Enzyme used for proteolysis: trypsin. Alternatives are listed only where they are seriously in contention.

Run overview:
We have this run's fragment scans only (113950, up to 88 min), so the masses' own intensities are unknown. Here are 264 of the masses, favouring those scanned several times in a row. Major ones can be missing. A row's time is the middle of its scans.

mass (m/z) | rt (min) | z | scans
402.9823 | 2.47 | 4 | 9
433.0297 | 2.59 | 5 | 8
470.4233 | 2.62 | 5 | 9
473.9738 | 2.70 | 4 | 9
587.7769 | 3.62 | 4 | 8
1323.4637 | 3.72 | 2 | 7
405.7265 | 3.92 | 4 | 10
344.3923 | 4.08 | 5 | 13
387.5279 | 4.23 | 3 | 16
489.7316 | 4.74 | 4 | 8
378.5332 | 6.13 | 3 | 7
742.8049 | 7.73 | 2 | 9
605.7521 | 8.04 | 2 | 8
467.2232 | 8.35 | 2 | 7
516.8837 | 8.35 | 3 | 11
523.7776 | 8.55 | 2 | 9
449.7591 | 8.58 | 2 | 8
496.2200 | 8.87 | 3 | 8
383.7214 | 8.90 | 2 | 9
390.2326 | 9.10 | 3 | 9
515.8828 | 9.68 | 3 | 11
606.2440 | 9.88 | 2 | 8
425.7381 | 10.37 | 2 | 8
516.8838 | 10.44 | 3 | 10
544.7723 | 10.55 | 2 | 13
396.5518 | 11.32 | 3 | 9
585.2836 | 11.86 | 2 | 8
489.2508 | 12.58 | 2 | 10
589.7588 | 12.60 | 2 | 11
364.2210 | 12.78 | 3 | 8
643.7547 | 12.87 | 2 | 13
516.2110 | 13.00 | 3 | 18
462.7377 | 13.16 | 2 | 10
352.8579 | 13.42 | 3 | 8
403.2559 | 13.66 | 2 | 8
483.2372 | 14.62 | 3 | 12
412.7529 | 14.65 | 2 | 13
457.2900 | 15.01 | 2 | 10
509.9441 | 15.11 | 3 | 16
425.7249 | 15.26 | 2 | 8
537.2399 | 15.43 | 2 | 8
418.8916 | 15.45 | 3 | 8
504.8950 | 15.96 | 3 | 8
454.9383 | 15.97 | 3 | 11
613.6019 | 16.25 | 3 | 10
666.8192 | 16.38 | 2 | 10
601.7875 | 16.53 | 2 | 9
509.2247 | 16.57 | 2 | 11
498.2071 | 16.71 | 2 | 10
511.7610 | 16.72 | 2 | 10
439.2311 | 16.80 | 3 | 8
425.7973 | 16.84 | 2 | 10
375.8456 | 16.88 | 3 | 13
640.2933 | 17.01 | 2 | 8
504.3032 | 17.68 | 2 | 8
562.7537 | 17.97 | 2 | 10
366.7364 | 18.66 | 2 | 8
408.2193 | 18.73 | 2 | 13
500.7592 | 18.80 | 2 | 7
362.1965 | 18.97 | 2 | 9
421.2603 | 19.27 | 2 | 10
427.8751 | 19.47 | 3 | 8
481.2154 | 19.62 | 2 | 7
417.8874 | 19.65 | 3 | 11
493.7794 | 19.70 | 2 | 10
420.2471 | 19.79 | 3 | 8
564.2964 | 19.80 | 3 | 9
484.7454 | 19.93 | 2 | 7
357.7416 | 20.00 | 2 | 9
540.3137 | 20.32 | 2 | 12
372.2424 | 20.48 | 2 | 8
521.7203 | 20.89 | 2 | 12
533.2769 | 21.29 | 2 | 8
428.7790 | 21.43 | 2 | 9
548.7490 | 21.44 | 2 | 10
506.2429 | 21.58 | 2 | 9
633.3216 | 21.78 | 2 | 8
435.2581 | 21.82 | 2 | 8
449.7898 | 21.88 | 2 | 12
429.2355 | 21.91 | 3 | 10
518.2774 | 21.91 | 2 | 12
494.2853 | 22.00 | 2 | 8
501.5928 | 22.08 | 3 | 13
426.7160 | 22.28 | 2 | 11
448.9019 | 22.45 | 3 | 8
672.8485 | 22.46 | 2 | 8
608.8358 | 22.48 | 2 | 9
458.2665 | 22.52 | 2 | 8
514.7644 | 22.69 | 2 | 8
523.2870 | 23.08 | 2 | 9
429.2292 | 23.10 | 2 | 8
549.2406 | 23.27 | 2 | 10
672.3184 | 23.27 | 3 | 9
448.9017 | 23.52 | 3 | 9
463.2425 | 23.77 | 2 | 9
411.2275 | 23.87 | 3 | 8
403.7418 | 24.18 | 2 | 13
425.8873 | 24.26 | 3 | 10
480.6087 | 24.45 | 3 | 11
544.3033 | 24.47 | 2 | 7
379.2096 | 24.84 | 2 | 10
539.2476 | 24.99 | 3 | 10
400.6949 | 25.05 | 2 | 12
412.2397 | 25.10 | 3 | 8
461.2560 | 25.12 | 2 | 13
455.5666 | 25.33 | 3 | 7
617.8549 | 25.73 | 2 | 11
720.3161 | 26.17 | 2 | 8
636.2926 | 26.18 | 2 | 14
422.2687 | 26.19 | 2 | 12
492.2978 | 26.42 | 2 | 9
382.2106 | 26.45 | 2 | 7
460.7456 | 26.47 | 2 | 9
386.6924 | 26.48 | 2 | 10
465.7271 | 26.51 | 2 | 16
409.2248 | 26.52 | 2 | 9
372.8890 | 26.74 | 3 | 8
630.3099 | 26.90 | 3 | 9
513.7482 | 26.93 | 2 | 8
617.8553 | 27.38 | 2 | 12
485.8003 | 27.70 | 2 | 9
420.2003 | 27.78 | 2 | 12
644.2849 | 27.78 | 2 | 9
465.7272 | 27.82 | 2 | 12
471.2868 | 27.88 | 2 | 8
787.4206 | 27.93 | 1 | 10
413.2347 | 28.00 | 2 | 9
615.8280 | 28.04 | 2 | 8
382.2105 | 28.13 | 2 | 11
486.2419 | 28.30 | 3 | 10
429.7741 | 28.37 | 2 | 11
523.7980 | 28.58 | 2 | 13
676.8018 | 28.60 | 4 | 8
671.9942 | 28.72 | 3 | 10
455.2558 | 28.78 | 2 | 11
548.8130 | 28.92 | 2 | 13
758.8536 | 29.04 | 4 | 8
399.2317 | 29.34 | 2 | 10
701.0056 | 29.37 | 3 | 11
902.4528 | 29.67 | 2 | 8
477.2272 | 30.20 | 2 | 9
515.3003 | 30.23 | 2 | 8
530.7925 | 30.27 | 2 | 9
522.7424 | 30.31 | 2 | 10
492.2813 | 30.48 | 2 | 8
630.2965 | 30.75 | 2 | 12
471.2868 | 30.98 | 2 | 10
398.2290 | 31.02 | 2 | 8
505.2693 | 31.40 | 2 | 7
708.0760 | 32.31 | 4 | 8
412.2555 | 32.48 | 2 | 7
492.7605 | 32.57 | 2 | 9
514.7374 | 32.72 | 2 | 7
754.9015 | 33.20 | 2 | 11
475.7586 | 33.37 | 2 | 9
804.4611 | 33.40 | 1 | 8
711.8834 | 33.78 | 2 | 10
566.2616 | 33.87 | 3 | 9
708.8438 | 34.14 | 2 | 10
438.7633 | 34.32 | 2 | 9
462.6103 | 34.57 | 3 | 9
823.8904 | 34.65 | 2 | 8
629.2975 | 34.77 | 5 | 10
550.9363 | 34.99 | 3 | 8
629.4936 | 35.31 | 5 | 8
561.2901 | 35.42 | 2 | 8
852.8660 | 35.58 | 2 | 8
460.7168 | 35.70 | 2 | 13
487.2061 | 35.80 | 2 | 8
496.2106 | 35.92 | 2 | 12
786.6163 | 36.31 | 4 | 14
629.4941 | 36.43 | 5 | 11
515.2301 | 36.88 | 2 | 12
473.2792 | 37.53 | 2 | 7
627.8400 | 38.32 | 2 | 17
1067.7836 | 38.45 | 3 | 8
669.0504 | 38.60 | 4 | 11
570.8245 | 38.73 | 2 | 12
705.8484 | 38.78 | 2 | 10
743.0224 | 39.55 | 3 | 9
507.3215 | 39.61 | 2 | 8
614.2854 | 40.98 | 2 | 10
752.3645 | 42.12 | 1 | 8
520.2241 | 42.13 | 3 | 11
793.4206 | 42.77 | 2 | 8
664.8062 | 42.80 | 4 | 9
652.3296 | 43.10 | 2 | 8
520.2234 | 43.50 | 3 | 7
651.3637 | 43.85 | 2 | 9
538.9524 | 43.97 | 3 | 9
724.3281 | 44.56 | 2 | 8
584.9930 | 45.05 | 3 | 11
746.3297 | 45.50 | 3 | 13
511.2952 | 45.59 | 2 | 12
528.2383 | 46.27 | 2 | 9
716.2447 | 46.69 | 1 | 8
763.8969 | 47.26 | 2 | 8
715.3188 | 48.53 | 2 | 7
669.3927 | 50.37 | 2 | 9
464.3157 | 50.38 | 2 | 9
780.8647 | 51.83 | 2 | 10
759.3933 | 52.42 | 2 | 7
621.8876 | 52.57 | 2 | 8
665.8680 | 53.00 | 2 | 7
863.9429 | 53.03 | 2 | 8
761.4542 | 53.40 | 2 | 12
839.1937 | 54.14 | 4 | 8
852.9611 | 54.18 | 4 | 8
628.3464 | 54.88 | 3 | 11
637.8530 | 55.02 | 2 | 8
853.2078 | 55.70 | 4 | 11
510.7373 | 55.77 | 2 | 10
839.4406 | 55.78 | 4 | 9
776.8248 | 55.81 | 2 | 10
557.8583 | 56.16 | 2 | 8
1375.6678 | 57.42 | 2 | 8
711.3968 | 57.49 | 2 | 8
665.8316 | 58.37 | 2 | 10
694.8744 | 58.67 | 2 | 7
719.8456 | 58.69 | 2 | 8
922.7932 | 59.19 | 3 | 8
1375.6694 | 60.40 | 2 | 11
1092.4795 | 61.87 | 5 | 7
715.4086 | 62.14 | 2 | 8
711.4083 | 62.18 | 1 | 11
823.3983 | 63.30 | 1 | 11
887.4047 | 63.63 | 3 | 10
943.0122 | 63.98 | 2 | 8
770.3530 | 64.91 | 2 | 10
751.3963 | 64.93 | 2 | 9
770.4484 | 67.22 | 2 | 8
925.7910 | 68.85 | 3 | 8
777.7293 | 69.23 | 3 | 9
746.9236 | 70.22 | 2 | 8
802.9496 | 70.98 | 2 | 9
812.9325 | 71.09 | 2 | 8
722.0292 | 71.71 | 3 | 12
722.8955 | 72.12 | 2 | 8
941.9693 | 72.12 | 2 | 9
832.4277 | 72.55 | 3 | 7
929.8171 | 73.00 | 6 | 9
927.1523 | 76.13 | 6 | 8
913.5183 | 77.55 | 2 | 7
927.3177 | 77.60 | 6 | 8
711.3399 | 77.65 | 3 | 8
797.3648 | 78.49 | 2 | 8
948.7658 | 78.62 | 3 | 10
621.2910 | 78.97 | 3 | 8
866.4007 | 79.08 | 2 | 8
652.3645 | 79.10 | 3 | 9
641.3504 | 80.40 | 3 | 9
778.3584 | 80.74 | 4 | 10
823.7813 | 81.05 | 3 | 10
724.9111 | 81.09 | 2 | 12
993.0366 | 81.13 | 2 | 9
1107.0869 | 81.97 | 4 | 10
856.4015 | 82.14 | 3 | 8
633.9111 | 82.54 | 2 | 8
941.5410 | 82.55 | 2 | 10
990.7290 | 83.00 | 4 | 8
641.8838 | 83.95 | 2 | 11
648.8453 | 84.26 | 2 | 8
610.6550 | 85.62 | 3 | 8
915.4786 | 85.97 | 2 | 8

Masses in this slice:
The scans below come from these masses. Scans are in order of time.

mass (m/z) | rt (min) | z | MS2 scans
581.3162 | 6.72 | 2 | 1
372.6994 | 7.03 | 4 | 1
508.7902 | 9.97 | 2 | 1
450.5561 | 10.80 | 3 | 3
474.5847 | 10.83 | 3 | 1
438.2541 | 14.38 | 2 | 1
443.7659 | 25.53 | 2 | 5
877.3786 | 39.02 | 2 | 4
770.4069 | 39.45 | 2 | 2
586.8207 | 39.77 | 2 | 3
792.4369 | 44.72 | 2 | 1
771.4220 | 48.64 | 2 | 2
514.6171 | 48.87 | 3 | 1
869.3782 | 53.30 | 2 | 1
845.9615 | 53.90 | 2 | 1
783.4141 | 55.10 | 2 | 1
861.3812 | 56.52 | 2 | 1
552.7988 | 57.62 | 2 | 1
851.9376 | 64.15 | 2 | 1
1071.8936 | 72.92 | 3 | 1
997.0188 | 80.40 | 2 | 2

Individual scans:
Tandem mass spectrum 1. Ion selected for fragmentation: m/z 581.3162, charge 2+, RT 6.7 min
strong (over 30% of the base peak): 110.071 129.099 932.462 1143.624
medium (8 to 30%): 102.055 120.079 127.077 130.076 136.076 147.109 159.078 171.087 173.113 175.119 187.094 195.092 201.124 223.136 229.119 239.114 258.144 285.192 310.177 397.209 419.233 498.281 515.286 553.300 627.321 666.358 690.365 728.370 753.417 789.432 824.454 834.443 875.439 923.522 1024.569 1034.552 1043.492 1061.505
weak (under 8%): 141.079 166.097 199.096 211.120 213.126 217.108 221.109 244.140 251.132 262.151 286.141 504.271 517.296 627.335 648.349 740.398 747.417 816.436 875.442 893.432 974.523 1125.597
Possible peptides: {"HTVATVGVSYK": "confident"}
Peak assignments:
mz,ion
110.071,imm. H
136.076,imm. Y
239.114,b2
923.522,y9
1024.569,y10
824.454,y8
397.209,y3
258.144,int. TVG
553.300,y5
834.443,b9-H2O
666.358,b7
310.177,y2
753.417,y7
648.349,b7-H2O
211.120,a2
747.417,b8-H2O
504.271,y10-NH3++

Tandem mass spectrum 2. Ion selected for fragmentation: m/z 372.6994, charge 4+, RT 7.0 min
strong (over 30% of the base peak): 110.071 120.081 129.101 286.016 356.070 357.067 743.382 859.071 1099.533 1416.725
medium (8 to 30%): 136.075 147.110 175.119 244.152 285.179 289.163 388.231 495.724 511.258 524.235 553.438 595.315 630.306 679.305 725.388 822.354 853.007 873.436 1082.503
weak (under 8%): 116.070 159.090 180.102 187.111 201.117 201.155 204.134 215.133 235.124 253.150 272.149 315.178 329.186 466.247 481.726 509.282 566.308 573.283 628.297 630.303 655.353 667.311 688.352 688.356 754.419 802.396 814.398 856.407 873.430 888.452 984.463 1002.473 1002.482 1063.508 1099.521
Possible peptides: {"FLKPEANHYVGGR": "confident"}
Peak assignments:
mz,ion
120.081,imm. F
1099.533,y10
110.071,imm. H
136.075,imm. Y
388.231,y4
289.163,y3
175.119,y1
1082.503,y10-NH3
688.352,y6
1002.473,y9
873.430,y8
984.463,y9-H2O
802.396,y7
856.407,y8-NH3

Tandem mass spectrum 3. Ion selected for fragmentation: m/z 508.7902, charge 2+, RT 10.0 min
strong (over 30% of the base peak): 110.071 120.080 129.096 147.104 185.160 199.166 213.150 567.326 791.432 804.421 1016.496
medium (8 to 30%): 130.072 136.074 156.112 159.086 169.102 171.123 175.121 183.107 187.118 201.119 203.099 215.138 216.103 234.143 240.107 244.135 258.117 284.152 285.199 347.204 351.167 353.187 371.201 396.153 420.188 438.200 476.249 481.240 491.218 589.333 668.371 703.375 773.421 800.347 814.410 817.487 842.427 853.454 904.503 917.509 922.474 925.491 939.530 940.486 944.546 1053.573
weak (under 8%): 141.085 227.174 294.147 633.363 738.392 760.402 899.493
Possible peptides: {"VLTNIETAR": "confident"}
Peak assignments:
mz,ion
804.421,y7
703.375,y6
476.249,y4
175.121,y1
589.333,y5
917.509,y8
347.204,y3
899.493,y8-H2O
Probably co-isolated: VLEQLSGQTPVHSK (3+), giving y5 567.326, y6 668.371, y8 853.454, y9 940.486, y10 1053.573

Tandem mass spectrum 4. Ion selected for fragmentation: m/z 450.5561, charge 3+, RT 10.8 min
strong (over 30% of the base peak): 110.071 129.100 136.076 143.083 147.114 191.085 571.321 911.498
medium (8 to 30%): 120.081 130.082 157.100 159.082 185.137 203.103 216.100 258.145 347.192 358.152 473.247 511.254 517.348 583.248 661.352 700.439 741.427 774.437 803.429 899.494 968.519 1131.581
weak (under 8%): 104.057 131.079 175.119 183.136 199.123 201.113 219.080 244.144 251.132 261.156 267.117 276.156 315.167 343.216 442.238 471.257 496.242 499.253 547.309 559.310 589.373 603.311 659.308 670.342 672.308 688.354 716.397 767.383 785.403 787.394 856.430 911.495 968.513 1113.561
Possible peptides: {"SMYGHINSLAEK": "confident"}
Peak assignments:
mz,ion
191.085,a2
110.071,imm. H
136.076,imm. Y
147.114,y1
774.437,y7
661.352,y6
1131.581,y10
358.152,int. YGH
347.192,y3
258.145,y2-H2O
547.309,y5
276.156,y2
315.167,int. INS
968.513,y9
219.080,b2
1113.561,y10-H2O
911.495,y8

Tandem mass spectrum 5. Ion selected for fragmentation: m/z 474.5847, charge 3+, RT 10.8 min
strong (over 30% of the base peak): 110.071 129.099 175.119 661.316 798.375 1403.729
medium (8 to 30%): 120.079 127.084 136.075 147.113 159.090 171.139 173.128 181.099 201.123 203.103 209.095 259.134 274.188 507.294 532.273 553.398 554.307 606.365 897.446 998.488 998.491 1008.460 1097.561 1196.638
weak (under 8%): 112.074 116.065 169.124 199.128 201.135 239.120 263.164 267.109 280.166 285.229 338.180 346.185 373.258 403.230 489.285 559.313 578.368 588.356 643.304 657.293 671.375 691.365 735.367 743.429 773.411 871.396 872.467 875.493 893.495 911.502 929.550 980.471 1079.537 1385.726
Possible peptides: {"QPVVTVHEELDR": "confident"}
Peak assignments:
mz,ion
798.375,y6
110.071,imm. H
661.316,y5
175.119,y1
998.491,y8
532.273,y4
1097.561,y9
897.446,y7
209.095,b2-NH3
606.365,b6-H2O
173.128,int. VT-CO
507.294,b5-H2O
1196.638,y10
201.123,int. VT
643.304,y5-H2O
403.230,y3
872.467,b8-H2O
267.109,int. HE
338.180,int. TVH

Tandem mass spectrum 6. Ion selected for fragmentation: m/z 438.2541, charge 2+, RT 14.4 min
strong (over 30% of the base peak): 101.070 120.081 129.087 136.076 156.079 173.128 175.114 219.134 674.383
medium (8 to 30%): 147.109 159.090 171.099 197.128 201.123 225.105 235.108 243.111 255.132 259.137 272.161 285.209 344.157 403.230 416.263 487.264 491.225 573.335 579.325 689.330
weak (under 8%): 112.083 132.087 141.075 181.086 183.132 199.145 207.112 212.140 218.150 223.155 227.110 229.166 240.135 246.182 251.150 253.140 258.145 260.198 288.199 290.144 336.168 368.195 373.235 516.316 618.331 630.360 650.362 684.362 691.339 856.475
Possible peptides: {"TVTGLIDR as its M+1 isotope": "confident"}
Peak assignments:
mz,ion
674.383,y6
173.128,a2
573.335,y5
201.123,b2
272.161,int. TGL
403.230,y3
240.135,int. VTG-H2O
516.316,y4
258.145,int. VTG
290.144,y2

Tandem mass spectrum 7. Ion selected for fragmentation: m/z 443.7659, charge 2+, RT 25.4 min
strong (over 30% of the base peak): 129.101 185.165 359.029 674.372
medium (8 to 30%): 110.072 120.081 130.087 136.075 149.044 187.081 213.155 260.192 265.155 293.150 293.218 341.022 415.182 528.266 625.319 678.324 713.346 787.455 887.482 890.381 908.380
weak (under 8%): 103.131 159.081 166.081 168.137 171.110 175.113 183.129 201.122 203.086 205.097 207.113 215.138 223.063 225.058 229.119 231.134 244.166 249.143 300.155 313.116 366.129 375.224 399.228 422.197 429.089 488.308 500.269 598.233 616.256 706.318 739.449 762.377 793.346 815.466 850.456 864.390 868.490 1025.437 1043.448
Possible peptides: {"VIGEIDIK": "confident"}
Peak assignments:
mz,ion
674.372,y6
185.165,a2
129.101,y1-H2O
415.182,int. GEID
787.455,y7
130.087,y1-NH3
375.224,y3
488.308,y4
300.155,int. IGE

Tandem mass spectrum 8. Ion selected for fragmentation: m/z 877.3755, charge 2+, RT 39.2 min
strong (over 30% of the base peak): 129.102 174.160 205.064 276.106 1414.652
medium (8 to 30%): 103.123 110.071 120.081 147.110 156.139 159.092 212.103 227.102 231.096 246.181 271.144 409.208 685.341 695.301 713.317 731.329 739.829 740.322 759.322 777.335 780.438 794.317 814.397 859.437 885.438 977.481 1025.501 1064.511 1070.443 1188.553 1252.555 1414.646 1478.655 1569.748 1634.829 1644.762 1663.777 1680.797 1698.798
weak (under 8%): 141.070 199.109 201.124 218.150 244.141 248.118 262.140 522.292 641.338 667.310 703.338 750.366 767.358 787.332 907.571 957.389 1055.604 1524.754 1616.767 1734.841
Possible peptides: {"M(+15.99)GAPEYGM(+15.99)AEYLFDK": "confident"}
Peak assignments:
mz,ion
129.102,y1-H2O
205.064,b2
1414.652,y12-CH4SO
1478.655,y12
147.110,y1
739.829,y12++
1252.555,y10
212.103,b3-CH4SO
1188.553,y10-CH4SO
814.397,y6
409.208,y3
885.438,y7
120.081,imm. F
262.140,y2
522.292,y4

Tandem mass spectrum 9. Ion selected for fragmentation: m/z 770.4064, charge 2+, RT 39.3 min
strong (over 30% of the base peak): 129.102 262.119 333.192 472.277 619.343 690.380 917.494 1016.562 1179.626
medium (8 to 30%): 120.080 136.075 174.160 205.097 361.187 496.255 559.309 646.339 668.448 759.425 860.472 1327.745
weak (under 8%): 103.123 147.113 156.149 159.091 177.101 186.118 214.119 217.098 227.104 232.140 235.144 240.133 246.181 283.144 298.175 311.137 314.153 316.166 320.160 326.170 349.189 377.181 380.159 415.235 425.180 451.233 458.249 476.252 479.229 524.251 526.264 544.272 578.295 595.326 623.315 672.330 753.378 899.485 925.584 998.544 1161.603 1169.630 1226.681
Possible peptides: {"FGGVYVGTLSSPEVK": "confident"}
Peak assignments:
mz,ion
917.494,y9
1179.626,y11
1016.562,y10
262.119,b3
472.277,y4
333.192,a4
129.102,y1-H2O
646.339,y6
361.187,b4
136.075,imm. Y
496.255,a5
120.080,imm. F
759.425,y7
559.309,y5
860.472,y8
205.097,b2
524.251,b5
377.181,int. GGVY
246.181,y2
899.485,y9-H2O
595.326,a6
214.119,int. GGV
326.170,int. PEV
227.104,int. PE
147.113,y1
998.544,y10-H2O
320.160,int. GVY
623.315,b6
177.101,a2

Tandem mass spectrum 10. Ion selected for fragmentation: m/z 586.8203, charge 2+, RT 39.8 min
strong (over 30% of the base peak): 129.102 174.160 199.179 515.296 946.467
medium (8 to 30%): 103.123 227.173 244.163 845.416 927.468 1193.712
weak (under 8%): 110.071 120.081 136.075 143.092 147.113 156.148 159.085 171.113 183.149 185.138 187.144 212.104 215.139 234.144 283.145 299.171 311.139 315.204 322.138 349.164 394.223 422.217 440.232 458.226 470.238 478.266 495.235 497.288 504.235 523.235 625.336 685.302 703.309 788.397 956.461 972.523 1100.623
Possible peptides: {"LITGYFYAPK": "confident"}
Peak assignments:
mz,ion
129.102,y1-H2O
199.179,a2
946.467,y8
244.163,y2
227.173,b2
845.416,y7
120.081,imm. F
136.075,imm. Y
315.204,y3
478.266,y4
625.336,y5
147.113,y1
322.138,int. TGY
788.397,y6

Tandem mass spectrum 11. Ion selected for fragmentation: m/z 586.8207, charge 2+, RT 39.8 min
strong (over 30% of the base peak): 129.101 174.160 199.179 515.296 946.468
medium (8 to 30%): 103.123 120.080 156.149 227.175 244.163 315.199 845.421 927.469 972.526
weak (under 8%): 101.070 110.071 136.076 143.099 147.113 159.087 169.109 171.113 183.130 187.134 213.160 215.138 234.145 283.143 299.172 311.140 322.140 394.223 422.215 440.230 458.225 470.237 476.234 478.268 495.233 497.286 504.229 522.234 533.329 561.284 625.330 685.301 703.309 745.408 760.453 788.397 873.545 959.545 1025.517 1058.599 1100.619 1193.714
The same precursor as scan 10 and at about the same time. Shared peaks include that scan's y1, y2, y3, y4, y5, y6, y7 and y8.
Possible peptides: {"LITGYFYAPK": "confident"}
Peak assignments:
mz,ion
129.101,y1-H2O
199.179,a2
946.468,y8
244.163,y2
315.199,y3
845.421,y7
227.175,b2
120.080,imm. F
136.076,imm. Y
147.113,y1
625.330,y5
478.268,y4
322.140,int. TGY
788.397,y6

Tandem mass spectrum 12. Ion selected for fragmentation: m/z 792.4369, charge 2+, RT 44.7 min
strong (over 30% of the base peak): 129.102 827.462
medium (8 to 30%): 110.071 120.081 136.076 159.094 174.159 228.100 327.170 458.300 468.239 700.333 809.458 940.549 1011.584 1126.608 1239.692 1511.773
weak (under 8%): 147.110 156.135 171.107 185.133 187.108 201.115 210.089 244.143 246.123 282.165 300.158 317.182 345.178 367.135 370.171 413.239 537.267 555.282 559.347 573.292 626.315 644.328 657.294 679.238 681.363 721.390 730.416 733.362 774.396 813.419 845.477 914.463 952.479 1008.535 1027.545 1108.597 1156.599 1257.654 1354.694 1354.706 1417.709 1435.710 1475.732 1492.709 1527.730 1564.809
Possible peptides: {"ASSVLDALPGNTPLTK": "confident"}
Peak assignments:
mz,ion
827.462,y8
129.102,y1-H2O
458.300,y4
1126.608,y11
940.549,y9
1239.692,y12
228.100,b3-H2O
1011.584,y10
327.170,b4-H2O
809.458,y8-H2O
626.315,b7-H2O
370.171,int. PGNT
555.282,b6-H2O
730.416,y7
300.158,int. LDA
644.328,b7
345.178,b4
187.108,int. SV
317.182,a4
573.292,b6
559.347,y5
413.239,int. LDAL
1108.597,y11-H2O
Probably co-isolated: NNPTELTIYFGGEK (2+), giving y5 537.267, y6 700.333, y7 813.419, y8 914.463, y9 1027.545, y10 1156.599, y12 1354.694

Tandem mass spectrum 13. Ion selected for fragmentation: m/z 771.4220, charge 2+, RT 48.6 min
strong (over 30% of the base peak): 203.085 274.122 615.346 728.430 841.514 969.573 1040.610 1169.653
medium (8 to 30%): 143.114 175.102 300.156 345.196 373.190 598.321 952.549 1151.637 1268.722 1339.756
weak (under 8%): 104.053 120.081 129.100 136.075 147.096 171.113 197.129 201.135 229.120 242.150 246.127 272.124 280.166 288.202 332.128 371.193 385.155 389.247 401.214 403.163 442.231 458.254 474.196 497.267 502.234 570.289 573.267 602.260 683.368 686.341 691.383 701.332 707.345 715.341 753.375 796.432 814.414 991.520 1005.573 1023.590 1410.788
Possible peptides: {"MAAVEAQLLPETLR": "confident"}
Peak assignments:
mz,ion
615.346,y5
1169.653,y10
1040.610,y9
274.122,b3
728.430,y6
969.573,y8
841.514,y7
203.085,b2
1268.722,y11
345.196,a4
1339.756,y12
1151.637,y10-H2O
373.190,b4
952.549,y8-NH3
598.321,y5-NH3
300.156,int. AVE
371.193,int. AAVE
389.247,y3
171.113,int. AV
442.231,int. EAQL
502.234,b5
573.267,b6
701.332,b7
229.120,int. VE
814.414,b8
104.053,imm. M
242.150,int. QL
1023.590,y9-NH3
1410.788,y13
288.202,y2
246.127,a3

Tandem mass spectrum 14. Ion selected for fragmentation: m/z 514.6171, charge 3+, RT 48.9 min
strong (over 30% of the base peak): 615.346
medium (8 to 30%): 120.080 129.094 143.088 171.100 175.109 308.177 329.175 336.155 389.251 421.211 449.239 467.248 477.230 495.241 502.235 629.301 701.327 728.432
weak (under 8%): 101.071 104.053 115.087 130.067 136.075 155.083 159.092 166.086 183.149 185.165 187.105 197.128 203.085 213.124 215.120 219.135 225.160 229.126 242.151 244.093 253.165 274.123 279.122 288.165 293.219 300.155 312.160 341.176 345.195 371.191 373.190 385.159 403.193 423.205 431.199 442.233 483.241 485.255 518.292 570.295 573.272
The same neutral mass as scan 13, in a different charge state and at about the same time. Shared peaks include that scan's b3, b4, b5, b6, b7, y3, y5 and y6.
Possible peptides: {"MAAVEAQLLPETLR": "confident"}
Peak assignments:
mz,ion
615.346,y5
308.177,y5++
728.432,y6
701.327,b7
502.235,b5
389.251,y3
274.123,b3
101.071,imm. Q
573.272,b6
518.292,y4
300.155,int. AVE
373.190,b4
442.233,int. EAQL
203.085,b2
104.053,imm. M
371.191,int. AAVE
345.195,a4
242.151,int. AAV

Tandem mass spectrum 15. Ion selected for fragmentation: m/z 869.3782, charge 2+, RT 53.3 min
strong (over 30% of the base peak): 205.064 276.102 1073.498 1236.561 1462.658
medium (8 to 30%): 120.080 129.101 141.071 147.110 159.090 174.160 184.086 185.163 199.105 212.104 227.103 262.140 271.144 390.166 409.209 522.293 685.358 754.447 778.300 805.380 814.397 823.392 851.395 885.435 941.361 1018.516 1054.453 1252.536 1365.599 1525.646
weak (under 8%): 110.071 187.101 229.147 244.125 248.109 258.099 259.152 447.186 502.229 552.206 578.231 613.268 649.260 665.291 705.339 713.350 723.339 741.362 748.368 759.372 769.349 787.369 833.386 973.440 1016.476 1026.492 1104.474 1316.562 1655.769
Against scan 8, this peptide measures about 15.99 Da lighter. The peaks in common include that scan's b2, y2, y3, y4, y6 and y7. Shifted by that mass: scan 8's y10 to 1236.561, y12 to 1462.658.
Possible peptides: {"M(+15.99)GAPEYGMAEYLFDK": "confident"}
Peak assignments:
mz,ion
205.064,b2
1462.658,y12
276.102,b3
1236.561,y10
1073.498,y9
212.104,b3-CH4SO
227.103,int. PE
129.101,y1-H2O
685.358,y5
885.435,y7
409.209,y3
814.397,y6
1365.599,y11
120.080,imm. F
522.293,y4
262.140,y2
390.166,int. PEY
248.109,a3
1016.476,y8
447.186,int. PEYG
578.231,int. PEYGM

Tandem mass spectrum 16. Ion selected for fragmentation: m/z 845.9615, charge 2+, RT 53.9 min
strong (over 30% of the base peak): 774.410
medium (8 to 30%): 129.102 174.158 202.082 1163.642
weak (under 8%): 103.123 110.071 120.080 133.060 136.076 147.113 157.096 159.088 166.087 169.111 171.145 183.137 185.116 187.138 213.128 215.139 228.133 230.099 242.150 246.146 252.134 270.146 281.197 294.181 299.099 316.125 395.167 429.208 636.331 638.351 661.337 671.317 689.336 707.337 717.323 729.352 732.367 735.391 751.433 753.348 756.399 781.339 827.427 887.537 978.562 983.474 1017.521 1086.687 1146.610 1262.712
Possible peptides: {"NSNLVGQNIISYLQK": "confident"}
Peak assignments:
mz,ion
129.102,y1-H2O
1163.642,y10
202.082,b2
1262.712,y11
429.208,b4
638.351,y5
136.076,imm. Y
316.125,b3
751.433,y6
147.113,y1
978.562,y8
1146.610,y10-NH3
299.099,b3-NH3

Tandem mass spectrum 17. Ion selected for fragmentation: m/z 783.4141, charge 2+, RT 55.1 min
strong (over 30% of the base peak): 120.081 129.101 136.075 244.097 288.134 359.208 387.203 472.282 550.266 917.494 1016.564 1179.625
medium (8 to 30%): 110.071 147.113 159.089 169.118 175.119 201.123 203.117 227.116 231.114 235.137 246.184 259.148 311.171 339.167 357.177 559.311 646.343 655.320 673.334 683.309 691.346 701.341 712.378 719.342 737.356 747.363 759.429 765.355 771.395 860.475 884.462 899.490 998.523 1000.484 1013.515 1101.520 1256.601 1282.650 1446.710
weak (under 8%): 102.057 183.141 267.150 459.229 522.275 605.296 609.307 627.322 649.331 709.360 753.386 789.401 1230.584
Relative to scan 9, the neutral mass is about 26.02 Da heavier. Recurring here: scan 9's y4, y5, y6, y7, y8, y9, y10 and y11. Moved by the same mass: scan 9's b2 to 231.114, b3 to 288.134, b4 to 387.203, b5 to 550.266, b6 to 649.331.
Possible peptides: {"(+26.02)-FGGVYVGTLSSPEVK": "probable"}
Peak assignments:
mz,ion
917.494,y9
387.203,b4
288.134,b3
359.208,a4
1179.625,y11
472.282,y4
1016.564,y10
120.081,imm. F
136.075,imm. Y
550.266,b5
646.343,y6
231.114,b2
559.311,y5
759.429,y7
860.475,y8
147.113,y1
899.490,y9-H2O
203.117,a2
246.184,y2
201.123,int. LS
522.275,a5
789.401,b8-H2O
649.331,b6
102.057,imm. E

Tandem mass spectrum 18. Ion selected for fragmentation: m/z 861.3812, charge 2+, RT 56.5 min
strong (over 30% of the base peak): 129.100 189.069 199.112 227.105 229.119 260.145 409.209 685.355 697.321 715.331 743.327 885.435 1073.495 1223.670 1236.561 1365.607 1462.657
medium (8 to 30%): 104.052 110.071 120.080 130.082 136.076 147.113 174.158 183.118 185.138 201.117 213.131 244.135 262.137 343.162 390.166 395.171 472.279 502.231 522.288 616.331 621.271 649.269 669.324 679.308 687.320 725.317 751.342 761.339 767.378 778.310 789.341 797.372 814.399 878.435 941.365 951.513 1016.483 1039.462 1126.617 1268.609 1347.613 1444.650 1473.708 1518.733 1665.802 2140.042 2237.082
Relative to scan 15, this peptide measures about 15.99 Da lighter. Shared peaks include scan 15's y5, y6, y7, y8, y9, y10, y11 and y12. Moved by the same mass: that scan's b2 to 189.069.
Possible peptides: {"MGAPEYGMAEYLFDK": "confident"}
Peak assignments:
mz,ion
1462.657,y12
1236.561,y10
1073.495,y9
227.105,int. PE
189.069,b2
1365.607,y11
885.435,y7
685.355,y5
409.209,y3
147.113,y1
814.399,y6
522.288,y4
136.076,imm. Y
262.137,y2
1016.483,y8
390.166,int. PEY
120.080,imm. F
1444.650,y12-H2O
104.052,imm. M
797.372,y6-NH3
649.269,b6
621.271,a6

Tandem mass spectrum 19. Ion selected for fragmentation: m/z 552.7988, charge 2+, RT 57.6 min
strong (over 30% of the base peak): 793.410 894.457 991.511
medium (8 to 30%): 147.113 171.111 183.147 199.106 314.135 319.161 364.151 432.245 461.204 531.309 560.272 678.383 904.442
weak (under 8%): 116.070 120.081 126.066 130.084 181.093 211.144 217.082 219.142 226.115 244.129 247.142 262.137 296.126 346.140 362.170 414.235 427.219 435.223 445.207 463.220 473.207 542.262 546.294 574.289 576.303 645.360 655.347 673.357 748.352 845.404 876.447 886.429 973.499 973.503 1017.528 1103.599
Possible peptides: {"LPTDFVIGDK": "confident"}
Peak assignments:
mz,ion
991.511,y9
894.457,y8
793.410,y7
432.245,y4
319.161,y3
678.383,y6
171.111,int. IG
183.147,a2
560.272,int. PTDFV
531.309,y5
461.204,int. PTDF
314.135,int. PTD
147.113,y1
364.151,int. TDF
211.144,b2
463.220,int. TDFV
876.447,y8-H2O
673.357,b6
262.137,y2
362.170,int. DFV
120.081,imm. F
296.126,int. PTD-H2O
645.360,a6
973.499,y9-H2O
217.082,int. TD
247.142,int. FV
427.219,b4
546.294,a5
574.289,b5
414.235,y4-H2O
346.140,int. TDF-H2O
244.129,y2-H2O
655.347,b6-H2O

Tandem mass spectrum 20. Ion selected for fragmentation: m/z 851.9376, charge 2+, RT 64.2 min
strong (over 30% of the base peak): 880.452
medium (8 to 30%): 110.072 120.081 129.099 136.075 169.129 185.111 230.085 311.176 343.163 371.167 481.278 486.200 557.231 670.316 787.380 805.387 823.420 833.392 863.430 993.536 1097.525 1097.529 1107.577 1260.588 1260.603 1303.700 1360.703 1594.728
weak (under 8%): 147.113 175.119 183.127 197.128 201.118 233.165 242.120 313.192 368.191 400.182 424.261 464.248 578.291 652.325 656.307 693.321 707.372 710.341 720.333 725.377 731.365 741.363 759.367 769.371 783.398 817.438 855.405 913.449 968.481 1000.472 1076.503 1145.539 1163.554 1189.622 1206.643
Possible peptides: {"DGGLGPVNIPLIADTNH": "confident"}
Peak assignments:
mz,ion
880.452,y8
110.072,imm. H
557.231,y5
1107.577,y10
670.316,y6
863.430,y8-NH3
993.536,y9
1303.700,y12
371.167,y3
343.163,b4
1189.622,y11-NH3
783.398,y7
368.191,int. GPVN
693.321,b8-NH3
578.291,b7-H2O
197.128,int. PV
400.182,b5
710.341,b8
1206.643,y11

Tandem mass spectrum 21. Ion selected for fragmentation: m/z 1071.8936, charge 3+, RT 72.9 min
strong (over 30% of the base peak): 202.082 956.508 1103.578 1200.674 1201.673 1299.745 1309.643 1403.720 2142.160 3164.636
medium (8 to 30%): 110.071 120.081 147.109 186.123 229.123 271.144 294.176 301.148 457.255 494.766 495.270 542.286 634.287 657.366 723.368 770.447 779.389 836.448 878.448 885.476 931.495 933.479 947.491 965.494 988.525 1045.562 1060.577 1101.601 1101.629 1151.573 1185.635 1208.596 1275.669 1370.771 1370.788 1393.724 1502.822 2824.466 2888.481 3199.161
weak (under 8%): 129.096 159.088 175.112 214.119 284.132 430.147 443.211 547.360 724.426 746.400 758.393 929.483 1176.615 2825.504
Possible peptides: {"LPLVGGHEGAGVVVAKGEN(+0.98)VTNFEIGDYAGIK as its M+2 isotope": "likely", "LPLVGGHEGAGVVVAKGENVTN(+0.98)FEIGDYAGIK as its M+2 isotope": "unlikely"}
Peak assignments for the first candidate:
mz,ion
1403.720,b28-H2O++
1103.578,y21-H2O++
1309.643,y12-H2O
1208.596,y11-H2O
723.368,y7
965.494,y9
836.448,y8
988.525,b11
931.495,b10
120.081,imm. F
110.071,imm. H
457.255,b10-H2O++
2888.481,y29
495.270,b11++ isotope
2824.466,b28
494.766,b11++
947.491,y9-H2O
214.119,int. VGG
1176.615,y23++

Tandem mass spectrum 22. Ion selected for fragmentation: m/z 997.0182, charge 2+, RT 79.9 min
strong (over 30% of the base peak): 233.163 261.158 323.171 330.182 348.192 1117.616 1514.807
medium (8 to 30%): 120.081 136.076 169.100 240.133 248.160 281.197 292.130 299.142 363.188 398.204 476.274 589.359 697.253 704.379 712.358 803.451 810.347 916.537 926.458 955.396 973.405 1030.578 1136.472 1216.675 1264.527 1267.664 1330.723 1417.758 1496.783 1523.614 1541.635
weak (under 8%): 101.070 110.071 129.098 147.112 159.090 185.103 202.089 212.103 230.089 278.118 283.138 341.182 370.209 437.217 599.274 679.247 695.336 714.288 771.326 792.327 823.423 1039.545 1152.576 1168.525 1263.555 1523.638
Possible peptides: {"FISMPSNVSNIVDLLDTK": "confident"}
Peak assignments:
mz,ion
1514.807,y14
348.192,b3
1117.616,y10
330.182,b3-H2O
233.163,a2
261.158,b2
120.081,imm. F
803.451,y7
704.379,y6
248.160,y2
1417.758,y13
589.359,y5
1216.675,y11
363.188,y3
1030.578,y9
398.204,int. PSNV
1330.723,y12
916.537,y8
476.274,y4
1496.783,y14-H2O
599.274,int. PSNVSN
823.423,y15++
147.112,y1

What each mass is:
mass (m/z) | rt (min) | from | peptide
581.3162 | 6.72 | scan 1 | HTVATVGVSYK
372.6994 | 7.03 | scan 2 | FLKPEANHYVGGR
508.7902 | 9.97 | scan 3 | VLTNIETAR
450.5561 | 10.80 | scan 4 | SMYGHINSLAEK
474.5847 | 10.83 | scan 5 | QPVVTVHEELDR
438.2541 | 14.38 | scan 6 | TVTGLIDR as its M+1 isotope
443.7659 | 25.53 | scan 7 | VIGEIDIK
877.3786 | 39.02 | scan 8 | M(+15.99)GAPEYGM(+15.99)AEYLFDK
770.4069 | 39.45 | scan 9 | FGGVYVGTLSSPEVK
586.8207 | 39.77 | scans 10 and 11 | LITGYFYAPK
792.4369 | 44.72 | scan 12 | ASSVLDALPGNTPLTK
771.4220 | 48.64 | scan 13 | MAAVEAQLLPETLR
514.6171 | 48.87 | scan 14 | MAAVEAQLLPETLR
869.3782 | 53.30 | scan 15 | M(+15.99)GAPEYGMAEYLFDK
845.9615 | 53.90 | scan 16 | NSNLVGQNIISYLQK
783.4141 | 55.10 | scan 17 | (+26.02)-FGGVYVGTLSSPEVK
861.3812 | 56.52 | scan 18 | MGAPEYGMAEYLFDK
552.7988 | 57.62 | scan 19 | LPTDFVIGDK
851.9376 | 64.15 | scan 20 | DGGLGPVNIPLIADTNH
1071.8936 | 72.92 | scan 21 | LPLVGGHEGAGVVVAKGEN(+0.98)VTNFEIGDYAGIK as its M+2 isotope (uncertain)
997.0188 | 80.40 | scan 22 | FISMPSNVSNIVDLLDTK